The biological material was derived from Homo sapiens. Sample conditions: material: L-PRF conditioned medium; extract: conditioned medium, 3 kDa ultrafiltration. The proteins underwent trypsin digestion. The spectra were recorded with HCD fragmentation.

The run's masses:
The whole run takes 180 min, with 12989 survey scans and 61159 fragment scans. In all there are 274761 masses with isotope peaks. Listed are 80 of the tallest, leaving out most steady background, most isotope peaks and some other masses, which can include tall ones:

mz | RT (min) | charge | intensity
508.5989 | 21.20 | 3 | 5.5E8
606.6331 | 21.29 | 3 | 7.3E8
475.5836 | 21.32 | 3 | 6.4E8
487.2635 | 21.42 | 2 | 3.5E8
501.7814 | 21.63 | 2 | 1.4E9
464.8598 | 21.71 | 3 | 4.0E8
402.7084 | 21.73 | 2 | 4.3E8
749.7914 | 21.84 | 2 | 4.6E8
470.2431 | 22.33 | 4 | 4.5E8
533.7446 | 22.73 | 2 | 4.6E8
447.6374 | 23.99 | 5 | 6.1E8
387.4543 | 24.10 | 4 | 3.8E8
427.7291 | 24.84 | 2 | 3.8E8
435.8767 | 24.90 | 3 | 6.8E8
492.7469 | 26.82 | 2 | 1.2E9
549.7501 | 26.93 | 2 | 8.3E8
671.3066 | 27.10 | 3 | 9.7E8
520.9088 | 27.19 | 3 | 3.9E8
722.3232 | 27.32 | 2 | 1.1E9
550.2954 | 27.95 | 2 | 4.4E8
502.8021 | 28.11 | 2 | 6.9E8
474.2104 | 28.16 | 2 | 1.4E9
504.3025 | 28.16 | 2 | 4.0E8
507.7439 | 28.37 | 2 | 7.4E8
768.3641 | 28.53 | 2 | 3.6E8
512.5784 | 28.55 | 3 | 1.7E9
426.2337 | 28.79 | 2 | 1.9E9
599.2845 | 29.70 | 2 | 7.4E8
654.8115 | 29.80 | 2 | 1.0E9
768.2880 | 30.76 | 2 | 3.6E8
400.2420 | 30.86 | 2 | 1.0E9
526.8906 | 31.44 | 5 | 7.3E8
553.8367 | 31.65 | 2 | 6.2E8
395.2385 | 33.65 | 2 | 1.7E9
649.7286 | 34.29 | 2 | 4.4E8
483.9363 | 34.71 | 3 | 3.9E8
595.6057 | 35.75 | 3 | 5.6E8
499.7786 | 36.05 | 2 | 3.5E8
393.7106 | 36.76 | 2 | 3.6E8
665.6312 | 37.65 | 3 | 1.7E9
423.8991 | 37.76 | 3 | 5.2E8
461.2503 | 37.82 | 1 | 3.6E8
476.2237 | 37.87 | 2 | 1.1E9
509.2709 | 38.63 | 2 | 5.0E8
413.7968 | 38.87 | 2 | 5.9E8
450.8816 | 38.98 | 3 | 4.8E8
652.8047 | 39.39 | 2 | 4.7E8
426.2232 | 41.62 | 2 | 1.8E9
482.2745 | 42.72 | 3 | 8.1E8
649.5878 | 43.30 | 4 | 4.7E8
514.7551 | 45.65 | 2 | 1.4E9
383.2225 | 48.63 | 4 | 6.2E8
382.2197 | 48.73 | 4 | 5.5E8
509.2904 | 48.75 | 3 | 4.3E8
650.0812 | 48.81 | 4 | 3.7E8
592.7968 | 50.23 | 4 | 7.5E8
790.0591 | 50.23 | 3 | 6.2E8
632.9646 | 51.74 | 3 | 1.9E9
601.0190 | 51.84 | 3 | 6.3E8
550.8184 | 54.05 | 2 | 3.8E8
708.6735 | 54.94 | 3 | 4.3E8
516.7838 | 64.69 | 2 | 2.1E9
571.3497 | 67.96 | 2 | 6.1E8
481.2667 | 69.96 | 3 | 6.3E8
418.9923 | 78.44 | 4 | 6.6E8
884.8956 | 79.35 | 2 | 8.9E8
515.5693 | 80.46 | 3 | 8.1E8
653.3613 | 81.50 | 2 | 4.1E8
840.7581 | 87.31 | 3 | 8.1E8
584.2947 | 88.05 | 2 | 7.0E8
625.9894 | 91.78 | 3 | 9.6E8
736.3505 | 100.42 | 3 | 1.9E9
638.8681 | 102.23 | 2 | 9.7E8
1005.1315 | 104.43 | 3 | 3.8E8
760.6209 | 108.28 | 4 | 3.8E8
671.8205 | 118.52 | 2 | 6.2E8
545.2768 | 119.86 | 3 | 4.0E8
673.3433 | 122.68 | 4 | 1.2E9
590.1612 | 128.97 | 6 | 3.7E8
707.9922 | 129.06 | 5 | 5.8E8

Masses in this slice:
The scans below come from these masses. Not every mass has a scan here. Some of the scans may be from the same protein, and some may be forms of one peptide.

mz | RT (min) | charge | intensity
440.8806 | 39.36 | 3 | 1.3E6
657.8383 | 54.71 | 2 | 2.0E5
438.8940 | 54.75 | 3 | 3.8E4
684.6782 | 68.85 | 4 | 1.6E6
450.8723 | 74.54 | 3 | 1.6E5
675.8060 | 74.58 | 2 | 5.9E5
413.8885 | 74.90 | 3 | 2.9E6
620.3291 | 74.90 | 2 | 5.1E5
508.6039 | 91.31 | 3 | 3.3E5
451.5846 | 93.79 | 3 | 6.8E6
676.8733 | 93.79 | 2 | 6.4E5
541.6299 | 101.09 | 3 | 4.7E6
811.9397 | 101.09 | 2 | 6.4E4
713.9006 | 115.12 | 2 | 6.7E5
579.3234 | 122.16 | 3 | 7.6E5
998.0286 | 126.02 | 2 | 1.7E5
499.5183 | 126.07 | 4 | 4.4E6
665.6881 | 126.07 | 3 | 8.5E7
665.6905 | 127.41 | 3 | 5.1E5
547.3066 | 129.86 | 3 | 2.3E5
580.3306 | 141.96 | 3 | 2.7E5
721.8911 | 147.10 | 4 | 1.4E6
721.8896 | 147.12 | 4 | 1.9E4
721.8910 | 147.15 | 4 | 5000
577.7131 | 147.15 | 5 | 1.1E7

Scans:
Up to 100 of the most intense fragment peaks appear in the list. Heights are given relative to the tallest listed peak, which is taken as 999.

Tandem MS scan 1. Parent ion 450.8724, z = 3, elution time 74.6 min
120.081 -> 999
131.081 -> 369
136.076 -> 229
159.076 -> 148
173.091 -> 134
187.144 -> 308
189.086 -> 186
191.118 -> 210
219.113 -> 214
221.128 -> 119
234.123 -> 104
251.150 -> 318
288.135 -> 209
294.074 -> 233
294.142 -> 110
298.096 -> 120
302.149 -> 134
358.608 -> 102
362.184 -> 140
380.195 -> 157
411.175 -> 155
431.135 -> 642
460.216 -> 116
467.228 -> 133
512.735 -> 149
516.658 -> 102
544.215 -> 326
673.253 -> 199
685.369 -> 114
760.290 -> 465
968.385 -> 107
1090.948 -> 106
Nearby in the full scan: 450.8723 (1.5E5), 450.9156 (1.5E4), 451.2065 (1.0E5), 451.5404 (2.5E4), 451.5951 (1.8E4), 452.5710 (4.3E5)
Peptide candidates:
  GTFATLSELHC(cam)D (prob. 99%)
From: Hemoglobin subunit beta (HBB, P68871) (or a close relative)
What each peak is: 120.081: imm F, 431.135: y3, 760.290: y6, 131.081: a2, 544.215: y4, 251.150: LH internal, 294.074: y2, 219.113: FA internal, 191.118: FA-CO internal, 288.135: b3-H2O, 673.253: y5, 380.195: ELH internal, 159.076: b2, 173.091: AT internal, 298.096: HC(cam) internal, 460.216: b5-H2O

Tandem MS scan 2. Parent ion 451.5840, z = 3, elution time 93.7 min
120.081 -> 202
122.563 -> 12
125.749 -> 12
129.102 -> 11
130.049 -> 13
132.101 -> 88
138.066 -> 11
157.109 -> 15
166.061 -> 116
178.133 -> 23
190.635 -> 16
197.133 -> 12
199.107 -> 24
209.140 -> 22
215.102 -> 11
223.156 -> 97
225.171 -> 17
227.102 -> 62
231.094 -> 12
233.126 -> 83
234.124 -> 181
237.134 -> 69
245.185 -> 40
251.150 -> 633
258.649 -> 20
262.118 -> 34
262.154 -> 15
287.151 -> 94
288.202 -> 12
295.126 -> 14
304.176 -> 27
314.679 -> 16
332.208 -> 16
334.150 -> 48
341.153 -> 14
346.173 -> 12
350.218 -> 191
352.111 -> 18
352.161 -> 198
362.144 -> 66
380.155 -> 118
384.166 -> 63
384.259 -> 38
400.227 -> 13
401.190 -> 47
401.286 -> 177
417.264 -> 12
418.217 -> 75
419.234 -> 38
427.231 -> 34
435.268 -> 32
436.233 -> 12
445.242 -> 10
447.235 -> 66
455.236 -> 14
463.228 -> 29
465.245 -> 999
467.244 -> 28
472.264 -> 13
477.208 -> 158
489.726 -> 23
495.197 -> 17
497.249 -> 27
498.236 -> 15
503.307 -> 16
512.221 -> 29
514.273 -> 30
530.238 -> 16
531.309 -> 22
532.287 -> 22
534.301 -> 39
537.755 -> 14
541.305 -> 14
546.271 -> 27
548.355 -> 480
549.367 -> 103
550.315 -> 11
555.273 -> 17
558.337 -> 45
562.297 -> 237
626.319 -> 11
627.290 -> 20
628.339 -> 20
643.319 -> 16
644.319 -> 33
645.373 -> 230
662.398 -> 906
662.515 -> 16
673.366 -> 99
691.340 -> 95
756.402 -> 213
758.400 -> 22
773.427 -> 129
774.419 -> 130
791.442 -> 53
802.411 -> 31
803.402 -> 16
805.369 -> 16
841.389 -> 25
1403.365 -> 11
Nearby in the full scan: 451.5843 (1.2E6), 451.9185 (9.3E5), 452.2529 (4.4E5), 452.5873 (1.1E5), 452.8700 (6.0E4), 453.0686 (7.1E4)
Peptide candidates:
  LHVDPENFRLL (prob. 99%)
From: Hemoglobin subunit beta (HBB, P68871) (or a close relative)
What each peak is: 465.245: b4, 662.398: y5, 251.150: b2, 548.355: y4, 562.297: b5, 645.373: y5-NH3, 120.081: imm F, 352.161: HVD internal, 350.218: b3, 234.124: NF-CO internal, 401.286: y3, 774.419: y6-NH3, 773.427: y6-H2O, 223.156: a2, 691.340: b6, 132.101: y1, 233.126: b4 2+, 418.217: NFR internal, 237.134: HV internal, 447.235: b4-H2O, 227.102: PE internal, 791.442: y6, 245.185: y2, 534.301: a5, 384.259: y3-NH3, 262.118: NF internal, 644.319: PENFR internal, 304.176: FR internal, 546.271: b9-NH3 2+, 199.107: PE-CO internal, 209.140: HV-CO internal, 332.208: b3-H2O, 346.173: b6 2+, 436.233: y7-NH3 2+, 215.102: VD internal

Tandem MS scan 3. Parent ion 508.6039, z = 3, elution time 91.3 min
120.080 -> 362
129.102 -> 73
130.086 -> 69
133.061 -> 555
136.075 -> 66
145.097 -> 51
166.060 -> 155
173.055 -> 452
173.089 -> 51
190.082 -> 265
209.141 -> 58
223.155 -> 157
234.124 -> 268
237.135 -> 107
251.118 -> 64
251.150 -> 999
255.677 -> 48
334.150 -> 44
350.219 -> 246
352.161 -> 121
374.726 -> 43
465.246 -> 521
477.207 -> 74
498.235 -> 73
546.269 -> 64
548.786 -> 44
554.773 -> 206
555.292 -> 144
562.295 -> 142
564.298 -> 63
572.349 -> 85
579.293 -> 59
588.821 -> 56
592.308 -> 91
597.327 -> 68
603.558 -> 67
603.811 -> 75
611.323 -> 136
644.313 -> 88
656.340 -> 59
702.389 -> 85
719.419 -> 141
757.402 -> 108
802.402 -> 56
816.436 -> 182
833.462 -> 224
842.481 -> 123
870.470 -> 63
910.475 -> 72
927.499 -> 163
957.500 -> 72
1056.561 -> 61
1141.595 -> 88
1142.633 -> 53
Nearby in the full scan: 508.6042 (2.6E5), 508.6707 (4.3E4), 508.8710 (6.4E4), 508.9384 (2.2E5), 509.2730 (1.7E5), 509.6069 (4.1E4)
Compared with scan 2, this peptide measures about 171.06 Da heavier. Shared peaks include that scan's b2, b3, b4 and b5. Shifted by that mass: scan 2's y3 to 572.349 (y5 here), y4 to 719.419 (y6 here), y5 to 833.462 (y7 here).
Peptide candidates:
  LHVDPENFRLLGN (prob. 99%)
From: Hemoglobin subunit beta (HBB, P68871) (or a close relative)
What each peak is: 251.150: b2, 133.061: y1, 465.246: b4, 173.055: y2-NH3, 120.080: imm F, 190.082: y2, 350.219: b3, 833.462: y7, 816.436: y7-NH3, 223.155: a2, 562.295: b5, 719.419: y6, 611.323: b10 2+, 352.161: HVD internal, 757.402: PENFRL internal, 237.135: HV internal, 644.313: PENFR internal, 702.389: y6-NH3, 572.349: y5, 546.269: b9-NH3 2+, 209.141: HV-CO internal

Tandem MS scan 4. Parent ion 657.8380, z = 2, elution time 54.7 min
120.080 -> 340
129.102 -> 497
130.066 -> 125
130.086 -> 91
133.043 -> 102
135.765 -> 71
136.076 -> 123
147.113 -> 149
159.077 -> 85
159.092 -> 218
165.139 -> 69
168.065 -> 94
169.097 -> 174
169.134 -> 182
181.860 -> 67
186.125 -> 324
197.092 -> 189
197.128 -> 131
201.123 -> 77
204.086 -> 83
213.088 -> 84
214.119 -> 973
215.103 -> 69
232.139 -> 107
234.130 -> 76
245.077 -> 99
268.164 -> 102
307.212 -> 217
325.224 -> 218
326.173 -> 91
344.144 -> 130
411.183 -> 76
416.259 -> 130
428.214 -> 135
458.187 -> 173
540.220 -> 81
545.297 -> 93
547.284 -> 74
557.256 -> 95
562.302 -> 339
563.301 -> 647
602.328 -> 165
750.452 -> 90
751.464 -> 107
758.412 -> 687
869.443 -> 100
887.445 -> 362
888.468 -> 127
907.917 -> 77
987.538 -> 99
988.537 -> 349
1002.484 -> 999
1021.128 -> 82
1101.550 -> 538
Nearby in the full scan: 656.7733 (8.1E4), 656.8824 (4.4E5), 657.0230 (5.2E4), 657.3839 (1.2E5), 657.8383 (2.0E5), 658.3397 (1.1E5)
Peptide candidates:
  VNVDEVGGEALGR (prob. 99%)
From: Hemoglobin subunit beta (HBB, P68871) (or a close relative)
What each peak is: 1002.484: y10, 214.119: b2, 758.412: y8, 1101.550: y11, 887.445: y9, 186.125: a2, 197.092: b2-NH3, 458.187: NVDE internal, 602.328: y6, 428.214: b4, 344.144: VDE internal, 416.259: y4, 232.139: y2, 869.443: y9-H2O, 245.077: DE internal, 557.256: b5, 545.297: y5, 540.220: b5-NH3, 411.183: b4-NH3, 215.103: VD internal

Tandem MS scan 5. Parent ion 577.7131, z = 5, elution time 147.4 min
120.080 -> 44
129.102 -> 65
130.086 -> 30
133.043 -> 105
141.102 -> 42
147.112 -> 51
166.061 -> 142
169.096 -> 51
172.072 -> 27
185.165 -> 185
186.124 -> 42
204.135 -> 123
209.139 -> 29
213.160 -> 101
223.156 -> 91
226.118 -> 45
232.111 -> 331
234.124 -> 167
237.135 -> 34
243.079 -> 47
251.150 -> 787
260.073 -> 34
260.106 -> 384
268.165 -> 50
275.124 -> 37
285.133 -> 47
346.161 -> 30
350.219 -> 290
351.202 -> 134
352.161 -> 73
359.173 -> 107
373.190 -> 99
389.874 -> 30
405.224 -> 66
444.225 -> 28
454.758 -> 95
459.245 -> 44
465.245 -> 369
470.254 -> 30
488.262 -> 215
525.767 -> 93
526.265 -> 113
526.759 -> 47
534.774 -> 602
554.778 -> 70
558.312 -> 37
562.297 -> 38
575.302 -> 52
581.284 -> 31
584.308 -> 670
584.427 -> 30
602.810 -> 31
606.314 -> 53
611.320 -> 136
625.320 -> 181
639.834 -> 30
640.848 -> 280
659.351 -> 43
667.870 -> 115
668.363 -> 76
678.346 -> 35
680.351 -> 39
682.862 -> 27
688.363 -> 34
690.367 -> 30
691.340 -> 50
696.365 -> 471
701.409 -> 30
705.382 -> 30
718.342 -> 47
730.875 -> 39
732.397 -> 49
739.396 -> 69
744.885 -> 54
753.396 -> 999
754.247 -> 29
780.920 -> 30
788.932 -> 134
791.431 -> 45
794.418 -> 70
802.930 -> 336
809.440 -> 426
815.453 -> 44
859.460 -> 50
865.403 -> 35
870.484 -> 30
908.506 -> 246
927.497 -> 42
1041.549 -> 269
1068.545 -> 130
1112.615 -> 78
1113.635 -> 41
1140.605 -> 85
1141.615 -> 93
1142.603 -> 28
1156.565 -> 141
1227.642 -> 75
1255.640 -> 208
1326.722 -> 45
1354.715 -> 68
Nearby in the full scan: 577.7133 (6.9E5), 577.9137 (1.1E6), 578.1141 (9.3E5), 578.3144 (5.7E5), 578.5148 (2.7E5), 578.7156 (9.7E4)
Against scan 3, this peptide measures about 1360.74 Da heavier. The peaks in common include scan 3's b2, b3, b4, b5 and b10 2+.
Peptide candidates:
  LHVDPENFRLLGNVLVC(cam)VLAHHFGK (prob. 99%)
From: Hemoglobin subunit beta (HBB, P68871) (or a close relative)
What each peak is: 753.396: b13 2+, 251.150: b2, 584.308: y10 2+, 534.774: y9 2+, 809.440: y7, 260.106: VC(cam) internal, 465.245: b4, 802.930: b14 2+, 232.111: VC(cam)-CO internal, 350.219: b3, 640.848: y11 2+, 908.506: y8, 488.262: y4, 185.165: VL-CO internal, 625.320: y5, 611.320: b10 2+, 351.202: y3, 1068.545: y9, 204.135: y2, 667.870: b11 2+, 526.265: y9-NH3 2+, 359.173: VC(cam)V internal, 133.043: imm C(cam), 213.160: VL internal, 373.190: LVC(cam) internal, 454.758: y8 2+, 223.156: a2, 352.161: HVD internal, 554.778: b9 2+, 794.418: b14-NH3 2+, 405.224: y7 2+, 129.102: y1-H2O, 744.885: b13-NH3 2+, 147.112: y1, 691.340: b6, 285.133: HF internal, 459.245: LAHH internal, 120.080: imm F, 659.351: b11-NH3 2+, 186.124: y2-H2O, 562.297: b5, 275.124: HH internal, 237.135: HV internal, 602.810: b10-NH3 2+, 346.161: AHH internal, 130.086: y1-NH3, 470.254: y4-H2O, 389.874: y10 3+, 209.139: HV-CO internal, 444.225: C(cam)VLA internal, 172.072: GN internal

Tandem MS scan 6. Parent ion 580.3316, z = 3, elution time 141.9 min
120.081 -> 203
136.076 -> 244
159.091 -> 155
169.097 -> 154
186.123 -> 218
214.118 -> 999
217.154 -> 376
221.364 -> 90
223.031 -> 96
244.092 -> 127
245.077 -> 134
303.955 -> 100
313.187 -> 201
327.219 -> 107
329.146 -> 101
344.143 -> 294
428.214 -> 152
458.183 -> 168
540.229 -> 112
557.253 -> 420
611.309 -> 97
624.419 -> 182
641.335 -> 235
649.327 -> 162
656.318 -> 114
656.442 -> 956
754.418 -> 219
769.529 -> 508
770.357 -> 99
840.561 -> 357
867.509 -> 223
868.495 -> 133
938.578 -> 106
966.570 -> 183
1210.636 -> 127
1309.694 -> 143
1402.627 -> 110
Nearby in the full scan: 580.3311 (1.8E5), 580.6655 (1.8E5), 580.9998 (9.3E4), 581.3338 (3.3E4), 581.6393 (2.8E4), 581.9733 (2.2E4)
Relative to scan 4, the neutral mass is about 424.31 Da heavier. Recurring here: that scan's b2, b4 and b5. Shifted by that mass: that scan's y2 to 656.442 (y6 here), y4 to 840.561 (y8 here).
Peptide candidates:
  VNVDEVGGEALGRLLVV (prob. 99%)
From: Hemoglobin subunit beta (HBB, P68871) (or a close relative)
What each peak is: 214.118: b2, 656.442: y6, 769.529: y7, 557.253: b5, 217.154: y2, 840.561: y8, 344.143: VDE internal, 754.418: y15-H2O 2+, 186.123: a2, 313.187: b3, 458.183: NVDE internal, 428.214: b4, 245.077: DE internal, 244.092: GGE internal, 656.318: b6, 540.229: b5-NH3, 329.146: NVD internal, 770.357: b8

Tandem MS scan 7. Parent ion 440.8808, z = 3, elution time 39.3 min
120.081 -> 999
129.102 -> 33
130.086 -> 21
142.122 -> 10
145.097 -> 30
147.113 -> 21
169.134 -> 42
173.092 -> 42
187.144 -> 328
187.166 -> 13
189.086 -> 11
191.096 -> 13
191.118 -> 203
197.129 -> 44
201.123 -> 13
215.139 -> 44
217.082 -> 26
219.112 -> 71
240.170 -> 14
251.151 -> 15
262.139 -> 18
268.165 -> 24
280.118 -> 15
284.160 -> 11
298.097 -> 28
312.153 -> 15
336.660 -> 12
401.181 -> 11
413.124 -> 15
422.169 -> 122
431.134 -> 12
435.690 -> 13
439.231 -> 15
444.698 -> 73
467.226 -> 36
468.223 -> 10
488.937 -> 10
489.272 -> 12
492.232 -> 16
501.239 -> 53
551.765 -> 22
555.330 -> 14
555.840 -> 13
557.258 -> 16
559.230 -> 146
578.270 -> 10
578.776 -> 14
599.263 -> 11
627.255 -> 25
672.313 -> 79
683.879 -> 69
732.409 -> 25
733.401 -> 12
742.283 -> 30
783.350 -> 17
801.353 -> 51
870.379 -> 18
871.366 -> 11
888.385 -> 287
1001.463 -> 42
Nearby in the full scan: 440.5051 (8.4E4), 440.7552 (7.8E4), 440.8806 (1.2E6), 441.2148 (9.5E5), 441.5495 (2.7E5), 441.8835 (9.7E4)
Peptide candidates:
  FATLSELHC(cam)DK (prob. 99%)
From: Hemoglobin subunit beta (HBB, P68871) (or a close relative)
What each peak is: 120.081: imm F, 187.144: TL-CO internal, 888.385: y7, 191.118: a2, 559.230: y4, 422.169: y3, 672.313: y5, 444.698: y7 2+, 219.112: b2, 501.239: y8 2+, 801.353: y6, 215.139: TL internal, 197.129: TL-H2O internal, 1001.463: y8, 173.092: AT internal, 467.226: SELH internal, 129.102: y1-H2O, 145.097: AT-CO internal, 298.097: HC(cam) internal, 217.082: SE internal, 551.765: y9 2+, 147.113: y1, 130.086: y1-NH3, 870.379: y7-H2O, 262.139: y2, 783.350: y6-H2O, 492.232: y8-H2O 2+, 413.124: HC(cam)D internal, 280.118: y4 2+, 251.151: LH internal, 578.776: y10-H2O 2+ M+1, 435.690: y7-H2O 2+, 201.123: LS internal, 336.660: y5 2+, 871.366: y7-NH3, 189.086: SE-CO internal, 401.181: y6 2+, 578.270: y10-H2O 2+

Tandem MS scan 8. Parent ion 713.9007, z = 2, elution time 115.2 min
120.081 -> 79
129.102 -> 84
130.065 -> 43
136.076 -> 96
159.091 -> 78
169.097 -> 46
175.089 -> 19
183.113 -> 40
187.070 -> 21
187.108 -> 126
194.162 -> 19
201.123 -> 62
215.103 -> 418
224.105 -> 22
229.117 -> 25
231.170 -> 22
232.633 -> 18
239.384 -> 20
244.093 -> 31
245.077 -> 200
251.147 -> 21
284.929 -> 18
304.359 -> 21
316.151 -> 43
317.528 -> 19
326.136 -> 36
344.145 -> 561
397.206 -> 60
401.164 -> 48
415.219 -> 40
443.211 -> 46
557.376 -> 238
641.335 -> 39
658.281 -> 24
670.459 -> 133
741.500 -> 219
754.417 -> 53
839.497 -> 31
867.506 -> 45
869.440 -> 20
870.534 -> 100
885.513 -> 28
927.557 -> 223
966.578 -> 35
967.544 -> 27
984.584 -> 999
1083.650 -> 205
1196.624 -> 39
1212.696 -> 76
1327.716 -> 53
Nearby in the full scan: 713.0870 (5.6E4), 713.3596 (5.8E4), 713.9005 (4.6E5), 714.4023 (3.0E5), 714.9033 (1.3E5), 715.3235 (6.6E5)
Peptide candidates:
  VDEVGGEALGRLLV (prob. 99%)
From: Hemoglobin subunit beta (HBB, P68871) (or a close relative)
What each peak is: 984.584: y10, 344.145: b3, 215.103: b2, 557.376: y5, 927.557: y9, 741.500: y7, 1083.650: y11, 245.077: DE internal, 670.459: y6, 187.108: a2, 870.534: y8, 1212.696: y12, 201.123: EV-CO internal, 1327.716: y13, 401.164: DEVG internal, 443.211: b4, 316.151: a3, 415.219: a4, 1196.624: b12, 326.136: b3-H2O, 966.578: y10-H2O, 244.093: GGE internal, 967.544: y10-NH3, 229.117: EV internal, 231.170: y2, 187.070: GE internal

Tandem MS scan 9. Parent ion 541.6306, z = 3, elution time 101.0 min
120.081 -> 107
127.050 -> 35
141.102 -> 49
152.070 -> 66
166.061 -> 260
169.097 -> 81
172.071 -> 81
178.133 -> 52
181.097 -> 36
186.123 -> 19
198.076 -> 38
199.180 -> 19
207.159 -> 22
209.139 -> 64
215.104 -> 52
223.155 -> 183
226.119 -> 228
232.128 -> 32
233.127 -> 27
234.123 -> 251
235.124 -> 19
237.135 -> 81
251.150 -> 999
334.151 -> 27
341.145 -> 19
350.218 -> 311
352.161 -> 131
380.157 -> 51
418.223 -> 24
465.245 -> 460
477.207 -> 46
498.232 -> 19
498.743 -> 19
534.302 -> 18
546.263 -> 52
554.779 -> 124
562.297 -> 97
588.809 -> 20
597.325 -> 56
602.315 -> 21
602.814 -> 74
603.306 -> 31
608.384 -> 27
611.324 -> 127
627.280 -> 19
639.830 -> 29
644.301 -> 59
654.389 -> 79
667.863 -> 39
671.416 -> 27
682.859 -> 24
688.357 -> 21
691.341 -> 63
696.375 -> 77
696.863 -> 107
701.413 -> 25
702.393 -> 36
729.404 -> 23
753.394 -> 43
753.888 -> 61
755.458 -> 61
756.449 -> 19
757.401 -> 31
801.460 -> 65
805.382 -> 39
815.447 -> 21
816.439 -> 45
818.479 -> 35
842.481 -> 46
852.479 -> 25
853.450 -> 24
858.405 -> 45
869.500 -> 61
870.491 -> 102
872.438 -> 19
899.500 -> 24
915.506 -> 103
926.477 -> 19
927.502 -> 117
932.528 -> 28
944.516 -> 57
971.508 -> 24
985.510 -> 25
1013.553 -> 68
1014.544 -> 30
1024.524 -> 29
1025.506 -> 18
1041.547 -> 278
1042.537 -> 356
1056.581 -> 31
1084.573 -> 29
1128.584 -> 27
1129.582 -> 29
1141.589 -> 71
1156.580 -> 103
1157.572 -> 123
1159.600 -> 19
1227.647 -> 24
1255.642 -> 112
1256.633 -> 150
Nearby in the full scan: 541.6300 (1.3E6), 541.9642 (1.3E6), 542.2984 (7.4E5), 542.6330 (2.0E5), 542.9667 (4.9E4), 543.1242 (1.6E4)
Against scan 3, this peptide measures about 99.08 Da heavier. Shared peaks include that scan's b2, b3, b4, b5 and b10 2+. Shifted by that mass: scan 3's y5 to 671.416 (y6 here), y7 to 932.528 (y8 here).
Peptide candidates:
  LHVDPENFRLLGNV (prob. 90%)
From: Hemoglobin subunit beta (HBB, P68871) (or a close relative)
What each peak is: 251.150: b2, 465.245: b4, 350.218: b3, 223.155: a2, 1256.633: y11-NH3, 352.161: HVD internal, 611.324: b10 2+, 554.779: b9 2+, 1255.642: y11-H2O, 120.081: imm F, 915.506: y8-NH3, 562.297: b5, 172.071: GN internal, 237.135: HV internal, 654.389: y6-NH3, 696.375: b12 2+, 602.814: b10-NH3 2+, 1141.589: y10-NH3, 801.460: y7-NH3, 209.139: HV-CO internal, 691.341: b6, 546.263: b9-NH3 2+, 215.104: y2-NH3, 753.394: b13 2+, 805.382: b7, 667.863: b11 2+, 818.479: y7, 232.128: y2, 757.401: PENFRL internal, 932.528: y8, 233.127: b4 2+, 671.416: y6, 602.315: b10-H2O 2+, 341.145: PEN internal, 534.302: a5

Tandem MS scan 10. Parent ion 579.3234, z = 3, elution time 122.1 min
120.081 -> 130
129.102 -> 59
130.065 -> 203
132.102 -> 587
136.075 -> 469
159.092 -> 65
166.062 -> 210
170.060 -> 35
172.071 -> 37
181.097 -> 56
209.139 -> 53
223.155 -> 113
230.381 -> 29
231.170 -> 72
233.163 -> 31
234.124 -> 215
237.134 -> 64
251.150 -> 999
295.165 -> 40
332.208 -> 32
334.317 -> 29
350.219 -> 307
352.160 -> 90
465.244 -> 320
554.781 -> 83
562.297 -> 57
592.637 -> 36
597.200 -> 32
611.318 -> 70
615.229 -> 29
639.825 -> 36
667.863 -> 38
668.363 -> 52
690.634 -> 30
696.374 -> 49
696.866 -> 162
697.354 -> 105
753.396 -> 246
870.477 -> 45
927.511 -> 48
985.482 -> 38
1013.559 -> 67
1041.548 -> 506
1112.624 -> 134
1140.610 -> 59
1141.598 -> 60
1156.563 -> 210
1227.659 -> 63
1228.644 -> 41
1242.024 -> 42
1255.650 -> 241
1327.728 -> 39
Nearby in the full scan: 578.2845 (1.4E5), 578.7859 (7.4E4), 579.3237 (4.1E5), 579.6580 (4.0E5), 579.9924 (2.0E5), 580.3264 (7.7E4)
Against scan 9, this peptide measures about 113.08 Da heavier. The peaks in common include scan 9's b3, b4, b5, b9 2+, b10 2+, b11 2+, b12 2+ and b13 2+.
Peptide candidates:
  LHVDPENFRLLGNVL (prob. 99%)
From: Hemoglobin subunit beta (HBB, P68871) (or a close relative)
What each peak is: 251.150: b2, 132.102: y1, 465.244: b4, 350.219: b3, 753.396: b13 2+, 120.081: imm F, 223.155: a2, 352.160: HVD internal, 554.781: b9 2+, 231.170: y2, 611.318: b10 2+, 237.134: HV internal, 562.297: b5, 209.139: HV-CO internal, 668.363: b11 2+ M+1, 696.374: b12 2+, 667.863: b11 2+, 172.071: GN internal, 332.208: b3-H2O

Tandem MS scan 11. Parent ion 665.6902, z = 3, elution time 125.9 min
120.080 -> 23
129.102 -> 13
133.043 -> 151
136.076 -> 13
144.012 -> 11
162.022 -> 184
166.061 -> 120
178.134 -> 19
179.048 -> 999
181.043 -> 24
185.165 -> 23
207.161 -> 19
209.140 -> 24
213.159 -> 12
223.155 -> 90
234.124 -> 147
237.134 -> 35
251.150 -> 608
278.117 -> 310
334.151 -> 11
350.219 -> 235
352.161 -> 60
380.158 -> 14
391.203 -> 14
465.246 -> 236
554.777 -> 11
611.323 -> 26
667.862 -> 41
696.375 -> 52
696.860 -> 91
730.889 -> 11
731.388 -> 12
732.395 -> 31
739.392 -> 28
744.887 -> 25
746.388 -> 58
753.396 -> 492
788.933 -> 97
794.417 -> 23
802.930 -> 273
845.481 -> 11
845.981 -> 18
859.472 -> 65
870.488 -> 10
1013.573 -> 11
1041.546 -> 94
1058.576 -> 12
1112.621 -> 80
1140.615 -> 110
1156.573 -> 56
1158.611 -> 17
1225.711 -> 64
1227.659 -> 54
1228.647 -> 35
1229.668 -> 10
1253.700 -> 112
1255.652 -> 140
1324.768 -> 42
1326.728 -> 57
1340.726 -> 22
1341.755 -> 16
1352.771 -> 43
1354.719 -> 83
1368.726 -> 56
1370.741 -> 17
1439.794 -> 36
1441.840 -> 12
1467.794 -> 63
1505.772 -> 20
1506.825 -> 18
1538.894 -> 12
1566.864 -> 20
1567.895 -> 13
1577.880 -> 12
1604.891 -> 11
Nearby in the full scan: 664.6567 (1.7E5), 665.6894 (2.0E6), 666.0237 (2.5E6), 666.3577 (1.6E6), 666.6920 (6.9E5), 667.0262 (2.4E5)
Relative to scan 10, the neutral mass is about 259.10 Da heavier. The peaks in common include scan 10's b2, b3, b4, b9 2+, b10 2+, b11 2+, b12 2+ and b13 2+. Moved by the same mass: scan 10's y1 to 391.203 (y3 here).
Peptide candidates:
  LHVDPENFRLLGNVLVC(cam) (prob. 99%)
From: Hemoglobin subunit beta (HBB, P68871) (or a close relative)
What each peak is: 179.048: y1, 251.150: b2, 753.396: b13 2+, 278.117: y2, 802.930: b14 2+, 465.246: b4, 350.219: b3, 133.043: imm C(cam), 223.155: a2, 859.472: b15 2+, 352.161: HVD internal, 696.375: b12 2+, 667.862: b11 2+, 237.134: HV internal, 611.323: b10 2+, 744.887: b13-NH3 2+, 209.140: HV-CO internal, 794.417: b14-NH3 2+, 185.165: VL-CO internal, 120.080: imm F, 1505.772: b13, 391.203: y3, 213.159: VL internal, 554.777: b9 2+

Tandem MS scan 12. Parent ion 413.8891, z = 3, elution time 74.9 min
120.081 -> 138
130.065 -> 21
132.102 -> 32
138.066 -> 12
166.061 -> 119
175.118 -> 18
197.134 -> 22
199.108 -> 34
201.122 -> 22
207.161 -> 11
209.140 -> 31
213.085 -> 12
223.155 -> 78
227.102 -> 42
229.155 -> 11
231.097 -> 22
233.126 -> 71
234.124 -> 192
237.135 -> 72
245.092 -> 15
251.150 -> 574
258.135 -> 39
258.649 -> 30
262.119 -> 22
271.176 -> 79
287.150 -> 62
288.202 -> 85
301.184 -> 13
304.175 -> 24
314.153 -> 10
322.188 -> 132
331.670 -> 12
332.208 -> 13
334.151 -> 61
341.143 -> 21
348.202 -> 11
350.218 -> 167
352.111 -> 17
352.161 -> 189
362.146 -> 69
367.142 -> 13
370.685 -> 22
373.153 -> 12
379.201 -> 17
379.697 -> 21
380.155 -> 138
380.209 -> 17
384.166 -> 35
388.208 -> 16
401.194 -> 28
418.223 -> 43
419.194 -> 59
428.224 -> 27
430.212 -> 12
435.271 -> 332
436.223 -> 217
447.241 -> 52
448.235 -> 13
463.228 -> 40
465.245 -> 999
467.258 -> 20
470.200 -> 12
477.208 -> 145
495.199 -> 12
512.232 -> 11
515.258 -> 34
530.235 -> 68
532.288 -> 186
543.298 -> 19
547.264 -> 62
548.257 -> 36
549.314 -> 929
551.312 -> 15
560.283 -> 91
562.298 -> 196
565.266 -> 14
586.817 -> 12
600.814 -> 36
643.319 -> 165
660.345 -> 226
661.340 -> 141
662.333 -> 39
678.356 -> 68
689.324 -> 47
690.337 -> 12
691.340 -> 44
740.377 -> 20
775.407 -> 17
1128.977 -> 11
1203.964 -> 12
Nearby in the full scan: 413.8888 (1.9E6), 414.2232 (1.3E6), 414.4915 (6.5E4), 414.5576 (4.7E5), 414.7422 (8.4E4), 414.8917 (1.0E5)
Compared with scan 2, the neutral mass is about 113.08 Da lighter. The peaks in common include scan 2's b2, b3, b4, b4 2+, b5, b6 and y1. Moved by the same mass: that scan's y3 to 288.202 (y2 here), y4 to 435.271 (y3 here), y5 to 549.314 (y4 here), y6 to 678.356 (y5 here).
Peptide candidates:
  LHVDPENFRL (prob. 99%)
From: Hemoglobin subunit beta (HBB, P68871) (or a close relative)
What each peak is: 465.245: b4, 549.314: y4, 251.150: b2, 435.271: y3, 660.345: y5-H2O, 562.298: b5, 234.124: NF-CO internal, 352.161: HVD internal, 532.288: y4-NH3, 350.218: b3, 120.081: imm F, 288.202: y2, 271.176: y2-NH3, 223.155: a2, 237.135: HV internal, 233.126: b4 2+, 678.356: y5, 547.264: ENFR internal, 691.340: b6, 227.102: PE internal, 199.108: PE-CO internal, 132.102: y1, 209.140: HV-CO internal, 304.175: FR internal, 262.119: NF internal, 379.697: y6-NH3 2+, 341.143: PEN internal, 775.407: y6, 379.201: y6-H2O 2+, 388.208: y6 2+, 332.208: b3-H2O, 213.085: DP internal

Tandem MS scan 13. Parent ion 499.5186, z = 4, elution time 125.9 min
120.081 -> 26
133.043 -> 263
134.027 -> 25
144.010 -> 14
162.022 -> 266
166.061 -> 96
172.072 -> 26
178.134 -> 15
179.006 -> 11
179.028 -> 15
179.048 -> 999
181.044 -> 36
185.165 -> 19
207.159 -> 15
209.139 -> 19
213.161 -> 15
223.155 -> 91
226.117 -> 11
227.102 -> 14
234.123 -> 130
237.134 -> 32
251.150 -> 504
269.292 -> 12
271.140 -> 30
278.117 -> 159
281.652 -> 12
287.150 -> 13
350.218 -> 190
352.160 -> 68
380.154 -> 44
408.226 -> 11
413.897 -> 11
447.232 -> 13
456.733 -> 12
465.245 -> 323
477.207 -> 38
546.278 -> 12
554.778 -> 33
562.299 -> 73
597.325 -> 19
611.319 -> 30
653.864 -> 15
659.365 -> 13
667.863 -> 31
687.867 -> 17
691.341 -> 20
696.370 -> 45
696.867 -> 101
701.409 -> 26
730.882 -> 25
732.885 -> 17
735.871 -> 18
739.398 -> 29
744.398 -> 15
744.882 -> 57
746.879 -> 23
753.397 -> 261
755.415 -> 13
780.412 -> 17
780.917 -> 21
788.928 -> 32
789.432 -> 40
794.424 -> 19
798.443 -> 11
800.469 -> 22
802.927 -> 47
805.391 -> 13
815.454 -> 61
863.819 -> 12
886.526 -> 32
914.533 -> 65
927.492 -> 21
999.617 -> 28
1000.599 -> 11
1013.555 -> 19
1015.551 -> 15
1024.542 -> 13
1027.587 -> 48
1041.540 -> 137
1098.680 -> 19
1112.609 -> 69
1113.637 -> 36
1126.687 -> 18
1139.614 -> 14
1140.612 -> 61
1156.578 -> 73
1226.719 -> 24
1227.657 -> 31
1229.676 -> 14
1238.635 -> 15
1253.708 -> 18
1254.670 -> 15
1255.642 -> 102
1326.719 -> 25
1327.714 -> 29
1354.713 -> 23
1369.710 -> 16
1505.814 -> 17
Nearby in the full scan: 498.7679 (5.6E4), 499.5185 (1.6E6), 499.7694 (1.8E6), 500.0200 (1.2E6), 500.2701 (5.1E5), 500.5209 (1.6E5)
Same neutral mass as scan 11, in a different charge state and at about the same time. The peaks in common include scan 11's b9 2+, b10 2+, b11 2+, b12 2+, b13 2+, b14 2+, y1 and y2.
Peptide candidates:
  LHVDPENFRLLGNVLVC(cam) (prob. 99%)
From: Hemoglobin subunit beta (HBB, P68871) (or a close relative)
What each peak is: 179.048: y1, 251.150: b2, 465.245: b4, 133.043: imm C(cam), 753.397: b13 2+, 350.218: b3, 278.117: y2, 223.155: a2, 562.299: b5, 352.160: HVD internal, 744.882: b13-NH3 2+, 802.927: b14 2+, 696.370: b12 2+, 554.778: b9 2+, 237.134: HV internal, 667.863: b11 2+, 271.140: GNV internal, 611.319: b10 2+, 172.072: GN internal, 120.081: imm F, 691.341: b6, 209.139: HV-CO internal, 185.165: VL-CO internal, 794.424: b14-NH3 2+, 687.867: b12-NH3 2+, 744.398: b13-H2O 2+, 213.161: VL internal, 227.102: PE internal, 805.391: b7, 447.232: b4-H2O, 281.652: b5 2+

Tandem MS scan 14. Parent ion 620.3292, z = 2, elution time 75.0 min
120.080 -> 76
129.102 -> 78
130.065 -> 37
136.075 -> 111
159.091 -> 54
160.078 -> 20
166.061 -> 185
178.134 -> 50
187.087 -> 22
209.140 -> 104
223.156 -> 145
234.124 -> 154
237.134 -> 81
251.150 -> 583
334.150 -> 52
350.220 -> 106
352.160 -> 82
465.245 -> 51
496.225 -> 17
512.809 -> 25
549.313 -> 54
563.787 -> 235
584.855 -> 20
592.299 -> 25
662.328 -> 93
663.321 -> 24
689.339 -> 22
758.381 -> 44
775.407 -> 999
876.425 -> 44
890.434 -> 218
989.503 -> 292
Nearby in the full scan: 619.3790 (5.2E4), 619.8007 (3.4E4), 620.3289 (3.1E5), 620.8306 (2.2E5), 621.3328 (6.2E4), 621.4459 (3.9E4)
The same neutral mass as scan 12, in a different charge state and at about the same time. Shared peaks include scan 12's b2, b3, b4, y4 and y6.
Peptide candidates:
  LHVDPENFRL (prob. 99%)
From: Hemoglobin subunit beta (HBB, P68871) (or a close relative)
What each peak is: 775.407: y6, 251.150: b2, 989.503: y8, 563.787: y9 2+, 890.434: y7, 223.156: a2, 350.220: b3, 209.140: HV-CO internal, 352.160: HVD internal, 237.134: HV internal, 120.080: imm F, 549.313: y4, 465.245: b4, 758.381: y6-NH3

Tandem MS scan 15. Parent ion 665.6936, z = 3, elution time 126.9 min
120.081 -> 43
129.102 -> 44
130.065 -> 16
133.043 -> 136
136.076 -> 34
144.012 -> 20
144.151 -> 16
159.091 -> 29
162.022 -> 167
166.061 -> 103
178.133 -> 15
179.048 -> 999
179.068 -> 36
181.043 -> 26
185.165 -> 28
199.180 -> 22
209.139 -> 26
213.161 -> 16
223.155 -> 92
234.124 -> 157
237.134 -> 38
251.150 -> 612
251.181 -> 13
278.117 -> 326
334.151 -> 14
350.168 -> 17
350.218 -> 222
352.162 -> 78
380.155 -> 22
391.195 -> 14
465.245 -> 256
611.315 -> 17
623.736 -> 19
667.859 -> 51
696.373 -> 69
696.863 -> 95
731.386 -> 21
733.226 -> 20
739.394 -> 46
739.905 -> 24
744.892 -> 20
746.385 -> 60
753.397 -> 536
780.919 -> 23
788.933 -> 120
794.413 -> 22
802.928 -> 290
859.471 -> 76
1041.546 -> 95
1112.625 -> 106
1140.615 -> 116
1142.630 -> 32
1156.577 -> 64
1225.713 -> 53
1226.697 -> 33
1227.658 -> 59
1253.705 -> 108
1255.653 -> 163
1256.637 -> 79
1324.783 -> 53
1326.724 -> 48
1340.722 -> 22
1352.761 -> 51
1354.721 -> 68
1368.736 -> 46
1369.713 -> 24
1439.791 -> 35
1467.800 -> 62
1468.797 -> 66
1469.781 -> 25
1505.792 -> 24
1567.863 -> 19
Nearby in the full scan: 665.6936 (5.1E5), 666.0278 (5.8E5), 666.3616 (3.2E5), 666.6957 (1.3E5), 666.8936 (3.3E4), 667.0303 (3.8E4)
The same precursor as scan 11. Shared peaks include that scan's b12 2+, b13, b13 2+, b14 2+, b15 2+, y1, y2 and y3.
Peptide candidates:
  LHVDPENFRLLGNVLVC(cam) (prob. 90%)
From: Hemoglobin subunit beta (HBB, P68871) (or a close relative)
What each peak is: 179.048: y1, 251.150: b2, 753.397: b13 2+, 278.117: y2, 802.928: b14 2+, 465.245: b4, 350.218: b3, 133.043: imm C(cam), 223.155: a2, 352.162: HVD internal, 859.471: b15 2+, 696.373: b12 2+, 667.859: b11 2+, 120.081: imm F, 237.134: HV internal, 185.165: VL-CO internal, 209.139: HV-CO internal, 1505.792: b13, 794.413: b14-NH3 2+, 611.315: b10 2+, 213.161: VL internal, 391.195: y3

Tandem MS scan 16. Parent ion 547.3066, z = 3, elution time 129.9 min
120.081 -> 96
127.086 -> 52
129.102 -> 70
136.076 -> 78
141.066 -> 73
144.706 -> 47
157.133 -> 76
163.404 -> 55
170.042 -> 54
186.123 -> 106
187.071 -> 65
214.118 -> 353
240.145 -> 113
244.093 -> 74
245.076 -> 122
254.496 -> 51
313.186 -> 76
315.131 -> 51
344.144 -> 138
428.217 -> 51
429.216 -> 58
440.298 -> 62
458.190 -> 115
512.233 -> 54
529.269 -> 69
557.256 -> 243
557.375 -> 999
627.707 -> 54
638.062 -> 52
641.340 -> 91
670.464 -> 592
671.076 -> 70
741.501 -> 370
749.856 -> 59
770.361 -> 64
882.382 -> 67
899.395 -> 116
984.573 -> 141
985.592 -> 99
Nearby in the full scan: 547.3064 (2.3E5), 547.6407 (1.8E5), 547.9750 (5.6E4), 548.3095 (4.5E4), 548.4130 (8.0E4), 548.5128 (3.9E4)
Relative to scan 6, the neutral mass is about 99.07 Da lighter. Recurring here: that scan's b2, b3, b4, b5 and b8. Moved by the same mass: that scan's y6 to 557.375 (y5 here), y7 to 670.464 (y6 here), y8 to 741.501 (y7 here).
Peptide candidates:
  VNVDEVGGEALGRLLV (prob. 99%)
From: Hemoglobin subunit beta (HBB, P68871) (or a close relative)
What each peak is: 557.375: y5, 670.464: y6, 741.501: y7, 214.118: b2, 557.256: b5, 984.573: y10, 344.144: VDE internal, 245.076: DE internal, 899.395: b9, 458.190: NVDE internal, 186.123: a2, 313.186: b3, 244.093: GGE internal, 882.382: b9-NH3, 187.071: GE internal, 770.361: b8, 440.298: LGRL internal, 428.217: b4, 315.131: GGEA internal

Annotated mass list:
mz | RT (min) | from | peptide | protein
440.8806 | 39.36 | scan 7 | FATLSELHC(cam)DK | HBB (or a close relative)
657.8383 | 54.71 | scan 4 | VNVDEVGGEALGR | HBB (or a close relative)
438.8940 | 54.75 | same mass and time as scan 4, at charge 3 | VNVDEVGGEALGR | HBB (or a close relative)
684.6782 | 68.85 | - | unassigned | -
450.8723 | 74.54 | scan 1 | GTFATLSELHC(cam)D | HBB (or a close relative)
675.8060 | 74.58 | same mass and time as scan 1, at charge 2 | GTFATLSELHC(cam)D | HBB (or a close relative)
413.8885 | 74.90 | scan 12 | LHVDPENFRL | HBB (or a close relative)
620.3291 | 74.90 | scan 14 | LHVDPENFRL | HBB (or a close relative)
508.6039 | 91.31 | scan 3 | LHVDPENFRLLGN | HBB (or a close relative)
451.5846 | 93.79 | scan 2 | LHVDPENFRLL | HBB (or a close relative)
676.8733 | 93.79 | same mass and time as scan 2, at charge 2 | LHVDPENFRLL | HBB (or a close relative)
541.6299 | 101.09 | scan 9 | LHVDPENFRLLGNV | HBB (or a close relative)
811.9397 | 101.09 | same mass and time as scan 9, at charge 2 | LHVDPENFRLLGNV | HBB (or a close relative)
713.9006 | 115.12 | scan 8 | VDEVGGEALGRLLV | HBB (or a close relative)
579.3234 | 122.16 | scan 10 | LHVDPENFRLLGNVL | HBB (or a close relative)
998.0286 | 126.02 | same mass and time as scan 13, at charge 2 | LHVDPENFRLLGNVLVC(cam) | HBB (or a close relative)
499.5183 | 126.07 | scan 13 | LHVDPENFRLLGNVLVC(cam) | HBB (or a close relative)
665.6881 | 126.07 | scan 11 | LHVDPENFRLLGNVLVC(cam) | HBB (or a close relative)
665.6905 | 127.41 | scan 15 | LHVDPENFRLLGNVLVC(cam) | HBB (or a close relative)
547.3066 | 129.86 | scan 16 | VNVDEVGGEALGRLLV | HBB (or a close relative)
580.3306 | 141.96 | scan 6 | VNVDEVGGEALGRLLVV | HBB (or a close relative)
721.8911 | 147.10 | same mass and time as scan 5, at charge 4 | LHVDPENFRLLGNVLVC(cam)VLAHHFGK | HBB (or a close relative)
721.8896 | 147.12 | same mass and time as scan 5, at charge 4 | LHVDPENFRLLGNVLVC(cam)VLAHHFGK | HBB (or a close relative)
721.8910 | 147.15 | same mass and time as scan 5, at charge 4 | LHVDPENFRLLGNVLVC(cam)VLAHHFGK | HBB (or a close relative)
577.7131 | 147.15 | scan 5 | LHVDPENFRLLGNVLVC(cam)VLAHHFGK | HBB (or a close relative)

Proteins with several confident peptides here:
- Scans 1, 2, 3, 4, 5, 6, 7, 8, 9, 10, 11, 12, 13, 14, 15 and 16: 13 peptides of Hemoglobin subunit beta (HBB, P68871). These scans cover residues 19-35 and 84-121 of its 147 residues. 6 of the peptides could also come from a close relative.